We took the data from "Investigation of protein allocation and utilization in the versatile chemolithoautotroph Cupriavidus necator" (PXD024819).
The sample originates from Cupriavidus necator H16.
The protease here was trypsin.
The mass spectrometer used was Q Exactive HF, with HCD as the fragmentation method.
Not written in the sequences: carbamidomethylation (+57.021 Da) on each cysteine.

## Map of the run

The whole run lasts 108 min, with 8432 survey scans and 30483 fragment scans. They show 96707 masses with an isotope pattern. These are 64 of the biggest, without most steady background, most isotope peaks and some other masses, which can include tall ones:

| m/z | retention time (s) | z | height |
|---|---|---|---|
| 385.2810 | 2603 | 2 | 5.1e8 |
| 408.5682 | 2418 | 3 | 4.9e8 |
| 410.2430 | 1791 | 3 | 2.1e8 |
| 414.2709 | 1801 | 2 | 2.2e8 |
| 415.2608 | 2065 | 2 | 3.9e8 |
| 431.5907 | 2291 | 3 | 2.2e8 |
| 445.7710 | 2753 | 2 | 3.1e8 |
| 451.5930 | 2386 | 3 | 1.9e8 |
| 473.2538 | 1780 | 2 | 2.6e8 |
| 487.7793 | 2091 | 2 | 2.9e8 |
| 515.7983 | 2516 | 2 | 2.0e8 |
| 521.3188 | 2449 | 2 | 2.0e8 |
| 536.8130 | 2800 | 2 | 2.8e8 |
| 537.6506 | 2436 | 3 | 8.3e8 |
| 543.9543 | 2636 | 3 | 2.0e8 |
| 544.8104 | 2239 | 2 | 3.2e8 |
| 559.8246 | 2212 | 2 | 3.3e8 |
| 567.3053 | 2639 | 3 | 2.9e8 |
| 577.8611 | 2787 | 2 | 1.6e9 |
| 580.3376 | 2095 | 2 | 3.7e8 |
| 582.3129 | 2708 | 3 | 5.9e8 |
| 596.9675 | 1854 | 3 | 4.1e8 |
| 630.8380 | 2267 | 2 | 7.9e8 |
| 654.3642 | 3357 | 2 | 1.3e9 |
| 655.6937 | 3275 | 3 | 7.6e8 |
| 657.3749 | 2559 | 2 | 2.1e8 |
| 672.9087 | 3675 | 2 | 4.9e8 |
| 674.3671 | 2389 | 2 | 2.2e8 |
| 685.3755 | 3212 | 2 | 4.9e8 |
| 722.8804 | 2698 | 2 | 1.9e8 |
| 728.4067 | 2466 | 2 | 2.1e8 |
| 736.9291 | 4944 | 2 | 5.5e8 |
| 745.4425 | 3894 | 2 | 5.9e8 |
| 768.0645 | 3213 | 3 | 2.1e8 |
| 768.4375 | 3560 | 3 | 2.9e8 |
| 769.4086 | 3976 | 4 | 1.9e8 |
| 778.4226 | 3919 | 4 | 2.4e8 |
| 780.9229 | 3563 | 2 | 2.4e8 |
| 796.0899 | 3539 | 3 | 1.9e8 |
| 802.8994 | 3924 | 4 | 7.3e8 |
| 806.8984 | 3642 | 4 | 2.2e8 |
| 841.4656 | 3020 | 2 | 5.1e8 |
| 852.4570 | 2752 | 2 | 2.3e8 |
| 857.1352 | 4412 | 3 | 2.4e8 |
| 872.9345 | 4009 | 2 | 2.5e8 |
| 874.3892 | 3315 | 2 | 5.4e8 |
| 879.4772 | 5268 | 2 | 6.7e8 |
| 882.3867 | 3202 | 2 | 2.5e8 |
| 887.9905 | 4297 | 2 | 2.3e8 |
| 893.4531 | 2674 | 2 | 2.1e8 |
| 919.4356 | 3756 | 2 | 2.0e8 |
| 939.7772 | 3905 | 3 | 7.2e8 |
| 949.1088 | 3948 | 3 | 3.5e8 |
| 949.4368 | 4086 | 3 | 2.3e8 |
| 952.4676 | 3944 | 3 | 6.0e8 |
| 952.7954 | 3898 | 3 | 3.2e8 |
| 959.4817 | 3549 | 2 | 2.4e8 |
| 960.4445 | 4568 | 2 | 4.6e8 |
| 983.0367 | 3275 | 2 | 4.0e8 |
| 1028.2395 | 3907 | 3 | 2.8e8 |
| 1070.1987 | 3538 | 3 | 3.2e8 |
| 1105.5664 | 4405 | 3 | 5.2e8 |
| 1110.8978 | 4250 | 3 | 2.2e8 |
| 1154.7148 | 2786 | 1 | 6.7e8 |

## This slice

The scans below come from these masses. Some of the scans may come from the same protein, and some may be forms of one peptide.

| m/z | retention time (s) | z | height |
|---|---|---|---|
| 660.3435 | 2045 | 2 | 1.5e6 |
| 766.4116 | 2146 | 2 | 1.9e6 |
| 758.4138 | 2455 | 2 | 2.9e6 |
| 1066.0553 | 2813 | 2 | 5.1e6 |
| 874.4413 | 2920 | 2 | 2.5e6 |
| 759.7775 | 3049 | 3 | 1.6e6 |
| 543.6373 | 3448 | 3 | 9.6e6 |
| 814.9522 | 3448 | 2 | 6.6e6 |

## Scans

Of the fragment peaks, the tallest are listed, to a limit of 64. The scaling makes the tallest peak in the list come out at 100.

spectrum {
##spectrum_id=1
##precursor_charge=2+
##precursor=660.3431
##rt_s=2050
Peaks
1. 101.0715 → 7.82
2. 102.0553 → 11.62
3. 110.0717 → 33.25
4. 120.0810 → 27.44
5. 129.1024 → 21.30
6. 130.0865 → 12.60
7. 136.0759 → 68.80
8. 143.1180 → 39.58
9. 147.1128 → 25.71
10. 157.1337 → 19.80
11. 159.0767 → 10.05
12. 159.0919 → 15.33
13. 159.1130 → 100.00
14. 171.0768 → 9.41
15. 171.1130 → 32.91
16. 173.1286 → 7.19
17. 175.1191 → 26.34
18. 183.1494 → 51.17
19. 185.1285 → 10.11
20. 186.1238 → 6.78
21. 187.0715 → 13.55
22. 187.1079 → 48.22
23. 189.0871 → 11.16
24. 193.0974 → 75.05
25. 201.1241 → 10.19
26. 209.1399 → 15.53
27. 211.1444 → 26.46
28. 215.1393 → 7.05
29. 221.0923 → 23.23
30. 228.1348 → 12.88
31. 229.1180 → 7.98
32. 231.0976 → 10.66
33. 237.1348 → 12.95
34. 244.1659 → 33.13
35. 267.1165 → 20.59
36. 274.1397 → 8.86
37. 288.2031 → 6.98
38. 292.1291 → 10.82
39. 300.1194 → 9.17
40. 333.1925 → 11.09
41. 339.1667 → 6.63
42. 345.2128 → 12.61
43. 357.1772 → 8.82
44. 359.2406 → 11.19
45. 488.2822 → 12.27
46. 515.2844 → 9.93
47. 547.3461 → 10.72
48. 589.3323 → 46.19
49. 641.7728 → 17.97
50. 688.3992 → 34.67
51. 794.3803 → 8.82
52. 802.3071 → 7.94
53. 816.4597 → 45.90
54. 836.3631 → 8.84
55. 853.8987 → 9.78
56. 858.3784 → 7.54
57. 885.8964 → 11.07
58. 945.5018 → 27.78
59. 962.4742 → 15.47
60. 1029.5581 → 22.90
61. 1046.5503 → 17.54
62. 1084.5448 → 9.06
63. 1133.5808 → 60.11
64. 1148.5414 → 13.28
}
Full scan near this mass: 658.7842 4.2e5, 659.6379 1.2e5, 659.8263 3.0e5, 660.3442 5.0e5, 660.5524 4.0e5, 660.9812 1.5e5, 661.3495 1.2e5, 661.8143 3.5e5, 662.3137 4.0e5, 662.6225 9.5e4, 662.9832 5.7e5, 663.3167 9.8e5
Best match: SVSTEQVTEALR
How sure: confident, 99%
Source protein: Iron-sulfur cluster carrier protein (mrp, Q0K7K2)
Peak identities:
imm(Q): 101.0715
imm(E): 102.0553
a2: 159.1130
y1: 175.1191
b2: 187.1079
b3: 274.1397
y2: 288.2031
b4-H2O: 357.1772
y3: 359.2406
y4: 488.2822
y5: 589.3323
y6: 688.3992
y7: 816.4597
y8: 945.5018
y9: 1046.5503
y10: 1133.5808

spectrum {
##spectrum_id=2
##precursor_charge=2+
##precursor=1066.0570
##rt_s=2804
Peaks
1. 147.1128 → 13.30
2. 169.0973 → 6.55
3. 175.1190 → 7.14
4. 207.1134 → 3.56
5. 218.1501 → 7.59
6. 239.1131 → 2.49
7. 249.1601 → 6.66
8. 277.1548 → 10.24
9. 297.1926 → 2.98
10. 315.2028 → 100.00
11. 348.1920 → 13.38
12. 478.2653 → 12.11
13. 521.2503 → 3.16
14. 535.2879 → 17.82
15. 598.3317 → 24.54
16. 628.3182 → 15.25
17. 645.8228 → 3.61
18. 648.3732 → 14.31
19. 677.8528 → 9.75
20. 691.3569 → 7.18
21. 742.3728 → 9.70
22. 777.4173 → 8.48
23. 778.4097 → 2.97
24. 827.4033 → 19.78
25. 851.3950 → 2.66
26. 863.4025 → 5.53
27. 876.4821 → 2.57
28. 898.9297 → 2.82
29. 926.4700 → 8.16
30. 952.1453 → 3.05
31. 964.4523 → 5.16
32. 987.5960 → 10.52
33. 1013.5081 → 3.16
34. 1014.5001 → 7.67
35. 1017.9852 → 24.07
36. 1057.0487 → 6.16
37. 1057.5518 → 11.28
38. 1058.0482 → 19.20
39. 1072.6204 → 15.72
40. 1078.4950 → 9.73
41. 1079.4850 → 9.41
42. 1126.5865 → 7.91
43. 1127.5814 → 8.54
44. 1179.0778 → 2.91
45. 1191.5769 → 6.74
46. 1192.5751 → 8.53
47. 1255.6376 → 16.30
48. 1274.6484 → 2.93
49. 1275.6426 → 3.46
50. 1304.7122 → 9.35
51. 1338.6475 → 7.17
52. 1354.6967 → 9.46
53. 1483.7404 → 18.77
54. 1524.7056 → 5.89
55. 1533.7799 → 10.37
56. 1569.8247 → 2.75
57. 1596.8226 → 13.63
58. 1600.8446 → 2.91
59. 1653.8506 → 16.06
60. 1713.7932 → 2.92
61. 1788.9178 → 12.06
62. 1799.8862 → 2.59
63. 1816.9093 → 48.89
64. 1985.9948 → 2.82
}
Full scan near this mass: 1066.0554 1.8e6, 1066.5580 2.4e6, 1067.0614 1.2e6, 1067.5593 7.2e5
Best match: NIRVDGGDVSLEVELGYPAK
How sure: confident, 99%
Source protein: Iron-sulfur cluster carrier protein (mrp, Q0K7K2)
Peak identities:
y1: 147.1128
internal PA: 169.0973
y2: 218.1501
y3-H2O: 297.1926
y3: 315.2028
y4: 478.2653
y5: 535.2879
b5: 598.3317
b12^2: 628.3182
y6: 648.3732
b13^2: 677.8528
b14^2: 742.3728
y7: 777.4173
b8: 827.4033
y8: 876.4821
b9: 926.4700
b10: 1013.5081
precursor-H2O^2: 1057.0487
precursor-NH3^2: 1057.5518
precursor-NH3^2 13C: 1058.0482
b11: 1126.5865
b11 13C: 1127.5814
b12: 1255.6376
y12: 1304.7122
b13: 1354.6967
b14: 1483.7404
y15: 1533.7799
b15: 1596.8226
b16: 1653.8506
a17: 1788.9178
b17-NH3: 1799.8862
b17: 1816.9093

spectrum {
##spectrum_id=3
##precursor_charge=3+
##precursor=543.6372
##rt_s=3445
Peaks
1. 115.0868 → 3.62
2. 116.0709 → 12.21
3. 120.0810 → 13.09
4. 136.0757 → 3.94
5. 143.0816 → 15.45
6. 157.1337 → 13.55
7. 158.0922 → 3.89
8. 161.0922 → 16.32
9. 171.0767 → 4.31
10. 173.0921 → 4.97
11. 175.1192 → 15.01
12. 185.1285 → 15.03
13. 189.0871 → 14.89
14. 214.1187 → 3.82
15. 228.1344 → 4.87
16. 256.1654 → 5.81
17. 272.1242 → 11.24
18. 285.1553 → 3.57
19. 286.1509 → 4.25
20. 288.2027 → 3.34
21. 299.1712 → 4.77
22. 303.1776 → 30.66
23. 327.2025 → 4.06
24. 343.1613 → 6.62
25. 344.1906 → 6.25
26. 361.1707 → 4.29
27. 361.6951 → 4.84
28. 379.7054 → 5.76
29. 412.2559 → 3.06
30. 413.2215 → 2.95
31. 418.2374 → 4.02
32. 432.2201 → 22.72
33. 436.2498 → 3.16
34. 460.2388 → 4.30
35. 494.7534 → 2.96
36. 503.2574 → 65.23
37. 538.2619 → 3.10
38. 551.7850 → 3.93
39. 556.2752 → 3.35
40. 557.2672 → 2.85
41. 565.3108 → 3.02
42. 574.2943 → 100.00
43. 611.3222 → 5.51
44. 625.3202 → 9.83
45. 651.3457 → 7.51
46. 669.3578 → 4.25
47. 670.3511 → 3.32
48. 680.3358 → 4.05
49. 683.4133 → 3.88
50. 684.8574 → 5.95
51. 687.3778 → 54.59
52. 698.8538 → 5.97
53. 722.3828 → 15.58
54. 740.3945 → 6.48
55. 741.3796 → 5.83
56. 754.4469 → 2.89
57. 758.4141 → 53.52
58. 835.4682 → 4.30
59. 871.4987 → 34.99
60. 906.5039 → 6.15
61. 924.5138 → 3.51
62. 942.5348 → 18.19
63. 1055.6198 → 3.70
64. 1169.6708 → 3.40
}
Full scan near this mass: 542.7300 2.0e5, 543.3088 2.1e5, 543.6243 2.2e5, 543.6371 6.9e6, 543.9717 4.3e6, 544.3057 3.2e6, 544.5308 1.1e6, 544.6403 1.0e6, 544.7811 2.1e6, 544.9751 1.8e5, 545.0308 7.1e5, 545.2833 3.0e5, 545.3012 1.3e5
Best match: STTAVNLALALAAEGAR
How sure: confident, 99%
Source protein: Iron-sulfur cluster carrier protein (mrp, Q0K7K2)
Peak identities:
internal AA-CO: 115.0868
internal AA: 143.0816
internal LA-CO: 157.1337
y1-NH3: 158.0922
a2: 161.0922
b2-H2O: 171.0767
internal TA: 173.0921
y1: 175.1192
internal LA: 185.1285
b2: 189.0871
internal VN: 214.1187
internal NL: 228.1344
internal ALA: 256.1654
b3-H2O: 272.1242
internal AVN: 285.1553
y3-NH3: 286.1509
internal NLA: 299.1712
y3: 303.1776
internal VNL: 327.2025
b4-H2O: 343.1613
y7^2: 344.1906
b4: 361.1707
y8^2: 379.7054
internal NLAL: 412.2559
y4: 432.2201
y9^2: 436.2498
b5: 460.2388
y5: 503.2574
b6-H2O: 556.2752
b6-NH3: 557.2672
b6: 574.2943
b7-H2O: 669.3578
b7-NH3: 670.3511
b7: 687.3778
b8-H2O: 740.3945
b8-NH3: 741.3796
b8: 758.4141
b9: 871.4987
b10-H2O: 924.5138
b10: 942.5348
b11: 1055.6198
y12: 1169.6708

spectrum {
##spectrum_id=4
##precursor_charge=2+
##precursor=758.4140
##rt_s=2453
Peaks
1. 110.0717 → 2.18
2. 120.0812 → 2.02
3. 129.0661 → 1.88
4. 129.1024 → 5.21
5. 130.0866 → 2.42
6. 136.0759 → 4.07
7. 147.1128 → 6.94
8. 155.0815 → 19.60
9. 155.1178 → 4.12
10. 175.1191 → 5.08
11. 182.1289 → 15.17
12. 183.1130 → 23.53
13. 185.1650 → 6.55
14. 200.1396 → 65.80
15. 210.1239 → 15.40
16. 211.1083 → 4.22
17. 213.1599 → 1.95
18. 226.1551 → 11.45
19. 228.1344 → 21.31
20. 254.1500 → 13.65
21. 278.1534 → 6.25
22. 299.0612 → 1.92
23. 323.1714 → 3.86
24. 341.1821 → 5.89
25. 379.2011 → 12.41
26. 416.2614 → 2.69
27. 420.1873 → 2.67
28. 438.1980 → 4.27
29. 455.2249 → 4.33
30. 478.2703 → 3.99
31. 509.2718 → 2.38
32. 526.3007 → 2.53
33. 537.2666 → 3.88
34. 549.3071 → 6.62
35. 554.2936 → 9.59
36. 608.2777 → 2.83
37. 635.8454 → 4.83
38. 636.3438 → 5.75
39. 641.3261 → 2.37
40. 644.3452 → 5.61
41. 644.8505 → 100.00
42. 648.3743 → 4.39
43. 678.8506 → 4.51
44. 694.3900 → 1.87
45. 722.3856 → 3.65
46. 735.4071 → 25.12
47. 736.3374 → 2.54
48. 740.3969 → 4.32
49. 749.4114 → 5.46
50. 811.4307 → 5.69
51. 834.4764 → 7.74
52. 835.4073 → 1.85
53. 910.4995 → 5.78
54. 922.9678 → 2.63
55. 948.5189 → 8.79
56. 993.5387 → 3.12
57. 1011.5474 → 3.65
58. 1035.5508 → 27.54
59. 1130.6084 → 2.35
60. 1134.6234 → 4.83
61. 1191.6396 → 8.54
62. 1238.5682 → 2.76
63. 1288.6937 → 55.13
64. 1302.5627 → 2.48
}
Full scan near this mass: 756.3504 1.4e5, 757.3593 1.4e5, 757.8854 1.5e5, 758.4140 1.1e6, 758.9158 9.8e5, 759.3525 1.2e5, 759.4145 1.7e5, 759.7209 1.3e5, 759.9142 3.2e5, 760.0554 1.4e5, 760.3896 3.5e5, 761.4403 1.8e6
Best match: QVPGVSNVSVAVTMK
How sure: confident, 99%
Source protein: Iron-sulfur cluster carrier protein (mrp, Q0K7K2)
Peak identities:
y1-H2O: 129.1024
y1-NH3: 130.0866
y1: 147.1128
internal PG: 155.0815
a2: 200.1396
b2-H2O: 210.1239
b2-NH3: 211.1083
b2: 228.1344
internal VPG: 254.1500
y2: 278.1534
internal PGVS: 341.1821
y3: 379.2011
internal PGVSN: 455.2249
y4: 478.2703
y10-H2O^2: 509.2718
y5: 549.3071
internal PGVSNV: 554.2936
y13-H2O^2: 635.8454
y13-NH3^2: 636.3438
y13^2: 644.8505
y6: 648.3743
y14^2: 694.3900
y7: 735.4071
precursor-H2O^2: 749.4114
y8: 834.4764
y9: 948.5189
y10: 1035.5508
y11: 1134.6234
y12: 1191.6396
y13: 1288.6937

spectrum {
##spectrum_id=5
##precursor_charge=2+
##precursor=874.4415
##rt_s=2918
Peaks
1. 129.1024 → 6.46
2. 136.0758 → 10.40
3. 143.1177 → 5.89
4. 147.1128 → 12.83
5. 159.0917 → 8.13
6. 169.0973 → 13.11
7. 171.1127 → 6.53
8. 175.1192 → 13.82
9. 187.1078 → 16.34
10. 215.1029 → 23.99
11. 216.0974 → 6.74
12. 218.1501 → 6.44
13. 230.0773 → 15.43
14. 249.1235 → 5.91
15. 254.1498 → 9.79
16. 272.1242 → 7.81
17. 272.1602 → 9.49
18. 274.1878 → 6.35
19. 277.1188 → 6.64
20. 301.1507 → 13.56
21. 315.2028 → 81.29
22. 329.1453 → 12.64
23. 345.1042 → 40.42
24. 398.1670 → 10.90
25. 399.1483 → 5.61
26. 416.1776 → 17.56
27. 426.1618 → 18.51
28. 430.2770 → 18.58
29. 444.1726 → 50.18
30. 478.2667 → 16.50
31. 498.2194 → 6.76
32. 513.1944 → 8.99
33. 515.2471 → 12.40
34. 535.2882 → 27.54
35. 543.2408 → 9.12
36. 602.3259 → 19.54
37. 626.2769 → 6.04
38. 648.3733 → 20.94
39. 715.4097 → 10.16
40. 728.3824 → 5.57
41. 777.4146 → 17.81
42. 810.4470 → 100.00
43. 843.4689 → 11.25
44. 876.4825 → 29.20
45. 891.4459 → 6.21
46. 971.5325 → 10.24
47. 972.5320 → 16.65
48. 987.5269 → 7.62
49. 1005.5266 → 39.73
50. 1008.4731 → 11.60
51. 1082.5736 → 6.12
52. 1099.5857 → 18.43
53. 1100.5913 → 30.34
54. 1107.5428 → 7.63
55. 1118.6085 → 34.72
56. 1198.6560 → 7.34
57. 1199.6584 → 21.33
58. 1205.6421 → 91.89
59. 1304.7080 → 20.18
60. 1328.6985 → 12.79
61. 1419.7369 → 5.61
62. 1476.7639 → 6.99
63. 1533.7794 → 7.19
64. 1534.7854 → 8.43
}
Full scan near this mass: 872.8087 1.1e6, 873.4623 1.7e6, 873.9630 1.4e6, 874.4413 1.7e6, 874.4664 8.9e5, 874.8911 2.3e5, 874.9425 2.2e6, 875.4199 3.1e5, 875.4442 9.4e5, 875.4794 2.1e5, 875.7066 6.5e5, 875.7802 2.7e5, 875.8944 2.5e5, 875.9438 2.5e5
Compared with scan 2, the neutral mass is about 383.23 Da lighter. Shared peaks include scan 2's y3, y4, y5, y6, y7, y8, y12 and y15. Moved by the same mass: that scan's b5 to 215.1029 (b2 here), b8 to 444.1726 (b5 here), b9 to 543.2408 (b6 here).
Best match: VDGGDVSLEVELGYPAK
How sure: confident, 99%
Source protein: Iron-sulfur cluster carrier protein (mrp, Q0K7K2)
Peak identities:
y1-H2O: 129.1024
imm(Y): 136.0758
y1: 147.1128
internal PA: 169.0973
a2: 187.1078
b2: 215.1029
y2: 218.1501
internal DGG: 230.0773
b3: 272.1242
a4: 301.1507
y3: 315.2028
b4: 329.1453
internal DGGD: 345.1042
a5: 416.1776
b5-H2O: 426.1618
b5: 444.1726
y4: 478.2667
a6: 515.2471
y5: 535.2882
b6: 543.2408
y6: 648.3733
y7: 777.4146
y8: 876.4825
y9: 1005.5266
y10-H2O: 1100.5913
y10: 1118.6085
y11: 1205.6421
y12: 1304.7080
y13: 1419.7369
y14: 1476.7639
y15: 1533.7794
y15 13C: 1534.7854
Apparently also in the isolation window: GLTFEVQQQLGDGVVR, charge 2, m/z 873.46; its peaks: b2 171.1127, y1 175.1192, b3 272.1602, y2 274.1878, y4 430.2770, y6 602.3259, y7 715.4097, y8 843.4689, y9 971.5325, y10 1099.5857, y11 1198.6560

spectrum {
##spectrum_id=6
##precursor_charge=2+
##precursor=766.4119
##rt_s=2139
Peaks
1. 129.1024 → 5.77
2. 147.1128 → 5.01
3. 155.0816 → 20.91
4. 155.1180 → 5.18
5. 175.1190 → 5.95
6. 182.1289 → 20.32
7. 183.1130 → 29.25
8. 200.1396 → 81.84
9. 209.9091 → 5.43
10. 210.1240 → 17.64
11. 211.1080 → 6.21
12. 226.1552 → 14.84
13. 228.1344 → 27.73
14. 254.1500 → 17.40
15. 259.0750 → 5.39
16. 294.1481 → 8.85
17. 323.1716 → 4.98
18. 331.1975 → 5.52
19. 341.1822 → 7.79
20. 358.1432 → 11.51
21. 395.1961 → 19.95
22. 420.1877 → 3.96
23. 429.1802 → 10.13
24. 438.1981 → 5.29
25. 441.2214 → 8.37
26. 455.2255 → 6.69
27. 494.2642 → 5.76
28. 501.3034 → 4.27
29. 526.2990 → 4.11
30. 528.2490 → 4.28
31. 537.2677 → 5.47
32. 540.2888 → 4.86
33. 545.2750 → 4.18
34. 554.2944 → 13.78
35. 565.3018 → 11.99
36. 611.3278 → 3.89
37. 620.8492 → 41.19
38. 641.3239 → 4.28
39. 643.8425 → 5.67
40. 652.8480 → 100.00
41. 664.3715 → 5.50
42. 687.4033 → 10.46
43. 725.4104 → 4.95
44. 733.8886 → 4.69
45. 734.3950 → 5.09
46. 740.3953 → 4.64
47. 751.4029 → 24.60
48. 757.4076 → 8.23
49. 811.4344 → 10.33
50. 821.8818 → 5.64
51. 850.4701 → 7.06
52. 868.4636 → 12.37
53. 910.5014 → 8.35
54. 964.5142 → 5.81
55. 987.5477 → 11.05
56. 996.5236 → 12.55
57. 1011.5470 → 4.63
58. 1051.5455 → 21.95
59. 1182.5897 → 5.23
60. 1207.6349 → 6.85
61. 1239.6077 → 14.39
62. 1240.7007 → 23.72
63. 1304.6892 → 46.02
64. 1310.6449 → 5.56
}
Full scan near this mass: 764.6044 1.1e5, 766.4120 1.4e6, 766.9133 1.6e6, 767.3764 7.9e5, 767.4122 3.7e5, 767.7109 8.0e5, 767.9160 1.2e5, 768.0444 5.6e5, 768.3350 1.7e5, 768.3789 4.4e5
Against scan 4, the neutral mass is about 16.00 Da heavier. Shared peaks include that scan's b2 and y1. Shifted by that mass: that scan's y2 to 294.1481, y3 to 395.1961, y4 to 494.2642, y5 to 565.3018, y6 to 664.3715.
Best match: QVPGVSNVSVAVTM(+15.99)K
How sure: confident, 99%
Source protein: Iron-sulfur cluster carrier protein (mrp, Q0K7K2)
Peak identities:
y1-H2O: 129.1024
y1: 147.1128
internal PG: 155.0816
a2: 200.1396
b2-H2O: 210.1240
b2-NH3: 211.1080
b2: 228.1344
internal VPG: 254.1500
y2: 294.1481
y3-CH4SO: 331.1975
internal PGVS: 341.1822
y3: 395.1961
internal PGVSN: 455.2255
y4: 494.2642
y5-CH4SO: 501.3034
internal PGVSNV: 554.2944
y5: 565.3018
y13-CH4SO^2: 620.8492
y13-H2O^2: 643.8425
y13^2: 652.8480
y6: 664.3715
y7-CH4SO: 687.4033
y7: 751.4029
precursor-H2O^2: 757.4076
y8: 850.4701
y9: 964.5142
y10-CH4SO: 987.5477
y10: 1051.5455
y12: 1207.6349
y13: 1304.6892
Apparently also in the isolation window: QM(+15.99)VAVIACTAGGEGAGSLAVHER, charge 3, m/z 767.38; its peaks: y1 175.1190, y3 441.2214, y4 540.2888, b5 545.2750, y5 611.3278, y8 868.4636, y10 996.5236, y12 1182.5897, y13 1239.6077, y14 1310.6449

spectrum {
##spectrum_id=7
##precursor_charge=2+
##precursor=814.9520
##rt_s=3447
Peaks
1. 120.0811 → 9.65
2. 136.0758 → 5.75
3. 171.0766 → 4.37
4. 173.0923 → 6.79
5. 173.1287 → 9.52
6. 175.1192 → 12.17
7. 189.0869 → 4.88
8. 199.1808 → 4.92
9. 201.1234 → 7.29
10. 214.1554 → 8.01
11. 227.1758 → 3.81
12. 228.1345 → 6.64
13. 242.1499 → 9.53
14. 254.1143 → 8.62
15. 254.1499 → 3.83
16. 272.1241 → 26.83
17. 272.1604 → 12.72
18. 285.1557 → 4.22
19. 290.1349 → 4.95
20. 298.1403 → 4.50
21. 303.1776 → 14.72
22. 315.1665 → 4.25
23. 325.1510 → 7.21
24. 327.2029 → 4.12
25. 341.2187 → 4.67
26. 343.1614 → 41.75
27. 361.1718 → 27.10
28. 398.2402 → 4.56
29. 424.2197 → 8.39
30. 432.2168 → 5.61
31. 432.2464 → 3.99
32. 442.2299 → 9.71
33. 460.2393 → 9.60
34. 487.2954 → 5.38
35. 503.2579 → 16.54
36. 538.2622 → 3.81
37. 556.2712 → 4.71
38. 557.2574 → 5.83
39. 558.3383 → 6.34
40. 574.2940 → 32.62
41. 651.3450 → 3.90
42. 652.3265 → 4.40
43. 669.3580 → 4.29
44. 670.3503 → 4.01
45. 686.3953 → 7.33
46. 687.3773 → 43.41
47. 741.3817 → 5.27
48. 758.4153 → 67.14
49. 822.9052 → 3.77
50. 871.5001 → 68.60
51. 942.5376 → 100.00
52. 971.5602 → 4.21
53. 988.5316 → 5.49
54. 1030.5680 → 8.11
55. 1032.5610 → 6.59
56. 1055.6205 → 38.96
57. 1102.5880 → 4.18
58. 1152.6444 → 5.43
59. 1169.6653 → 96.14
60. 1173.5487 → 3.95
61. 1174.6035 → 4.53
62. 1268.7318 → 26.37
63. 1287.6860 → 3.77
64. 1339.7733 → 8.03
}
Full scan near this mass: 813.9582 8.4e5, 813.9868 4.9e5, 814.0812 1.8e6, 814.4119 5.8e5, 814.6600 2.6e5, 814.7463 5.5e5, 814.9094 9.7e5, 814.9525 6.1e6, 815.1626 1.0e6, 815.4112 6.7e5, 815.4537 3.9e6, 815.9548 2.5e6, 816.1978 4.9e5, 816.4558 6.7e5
The same neutral mass as scan 3, at another charge and at about the same time. Recurring here: that scan's b5, b10, b11, y1, y3, y4, y5 and y12.
Best match: STTAVNLALALAAEGAR
How sure: confident, 99%
Source protein: Iron-sulfur cluster carrier protein (mrp, Q0K7K2)
Peak identities:
b2-H2O: 171.0766
internal TA: 173.0923
y1: 175.1192
b2: 189.0869
internal NL: 228.1345
internal TAV-H2O: 254.1499
b3-H2O: 272.1241
internal TAV: 272.1604
internal AVN: 285.1557
b3: 290.1349
y3: 303.1776
internal VNL: 327.2029
b4-H2O: 343.1614
b4: 361.1718
internal AVNL: 398.2402
y4: 432.2168
a5: 432.2464
b5-H2O: 442.2299
b5: 460.2393
y5: 503.2579
b6-H2O: 556.2712
b6-NH3: 557.2574
b7-H2O: 669.3580
b8-NH3: 741.3817
b10: 942.5376
b11: 1055.6205
y12-NH3: 1152.6444
y12: 1169.6653
y13: 1268.7318
y14: 1339.7733

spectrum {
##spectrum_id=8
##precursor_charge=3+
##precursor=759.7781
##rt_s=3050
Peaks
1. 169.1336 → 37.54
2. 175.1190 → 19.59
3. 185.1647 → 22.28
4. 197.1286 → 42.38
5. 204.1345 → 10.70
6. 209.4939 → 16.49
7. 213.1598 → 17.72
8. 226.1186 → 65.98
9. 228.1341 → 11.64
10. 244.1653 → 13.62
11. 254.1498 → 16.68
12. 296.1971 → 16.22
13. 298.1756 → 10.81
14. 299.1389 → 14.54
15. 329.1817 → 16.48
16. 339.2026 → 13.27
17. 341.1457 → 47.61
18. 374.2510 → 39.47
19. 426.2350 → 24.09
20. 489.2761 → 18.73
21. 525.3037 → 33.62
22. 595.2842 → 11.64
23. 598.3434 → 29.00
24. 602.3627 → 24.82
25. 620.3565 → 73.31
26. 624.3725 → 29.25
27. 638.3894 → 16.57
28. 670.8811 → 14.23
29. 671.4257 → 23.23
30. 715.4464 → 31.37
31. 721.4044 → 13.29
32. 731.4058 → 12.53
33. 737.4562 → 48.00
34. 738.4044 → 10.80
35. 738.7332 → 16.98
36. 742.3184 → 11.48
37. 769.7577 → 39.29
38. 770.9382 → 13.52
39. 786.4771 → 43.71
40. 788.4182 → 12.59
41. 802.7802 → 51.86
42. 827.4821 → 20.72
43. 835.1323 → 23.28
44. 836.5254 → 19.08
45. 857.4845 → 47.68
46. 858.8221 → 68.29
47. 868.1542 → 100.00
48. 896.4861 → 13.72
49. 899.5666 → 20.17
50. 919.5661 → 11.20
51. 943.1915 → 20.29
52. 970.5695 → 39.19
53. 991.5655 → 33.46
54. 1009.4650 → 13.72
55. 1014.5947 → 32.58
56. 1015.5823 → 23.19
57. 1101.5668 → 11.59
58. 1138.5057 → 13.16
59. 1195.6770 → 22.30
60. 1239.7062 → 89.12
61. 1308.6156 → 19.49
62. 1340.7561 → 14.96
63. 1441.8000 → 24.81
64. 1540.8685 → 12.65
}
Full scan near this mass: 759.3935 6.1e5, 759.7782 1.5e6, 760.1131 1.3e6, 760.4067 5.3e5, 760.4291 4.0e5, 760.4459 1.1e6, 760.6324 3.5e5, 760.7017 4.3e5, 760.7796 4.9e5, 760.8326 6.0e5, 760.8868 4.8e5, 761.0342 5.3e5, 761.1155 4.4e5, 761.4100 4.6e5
Best match: VPVTGAVIVTTPQDIALLDARK
How sure: confident, 99%
Source protein: a variant or close relative of Iron-sulfur cluster carrier protein (mrp, Q0K7K2)
Peak identities:
a2: 169.1336
internal VI-CO: 185.1647
b2: 197.1286
internal VI: 213.1598
internal PQ: 226.1186
internal GAV: 228.1341
b3: 296.1971
internal PVT: 298.1756
internal VTGA: 329.1817
internal PQD: 341.1457
y3: 374.2510
internal PVTGA: 426.2350
y4: 489.2761
b6: 525.3037
y5: 602.3627
y11^2: 620.3565
b7: 624.3725
y12^2: 670.8811
y6: 715.4464
y13^2: 721.4044
b8: 737.4562
y14^2: 770.9382
y7: 786.4771
y15^2: 827.4821
b9: 836.5254
y8: 899.5666
b10-H2O: 919.5661
y19^2: 991.5655
y9: 1014.5947
y11: 1239.7062
y12: 1340.7561
y13: 1441.8000
y14: 1540.8685

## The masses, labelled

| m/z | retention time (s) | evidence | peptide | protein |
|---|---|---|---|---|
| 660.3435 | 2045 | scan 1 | SVSTEQVTEALR | mrp |
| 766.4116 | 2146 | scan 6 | QVPGVSNVSVAVTM(+15.99)K | mrp |
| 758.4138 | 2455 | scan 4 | QVPGVSNVSVAVTMK | mrp |
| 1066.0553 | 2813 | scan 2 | NIRVDGGDVSLEVELGYPAK | mrp |
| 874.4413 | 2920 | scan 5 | VDGGDVSLEVELGYPAK | mrp |
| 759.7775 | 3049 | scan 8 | VPVTGAVIVTTPQDIALLDARK | a variant or close relative of mrp |
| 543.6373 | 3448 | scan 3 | STTAVNLALALAAEGAR | mrp |
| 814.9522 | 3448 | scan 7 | STTAVNLALALAAEGAR | mrp |

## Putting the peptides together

- Scans 1, 2, 3, 4, 5, 6, 7 and 8: 6 peptides of Iron-sulfur cluster carrier protein (mrp, Q0K7K2) or of its close relatives.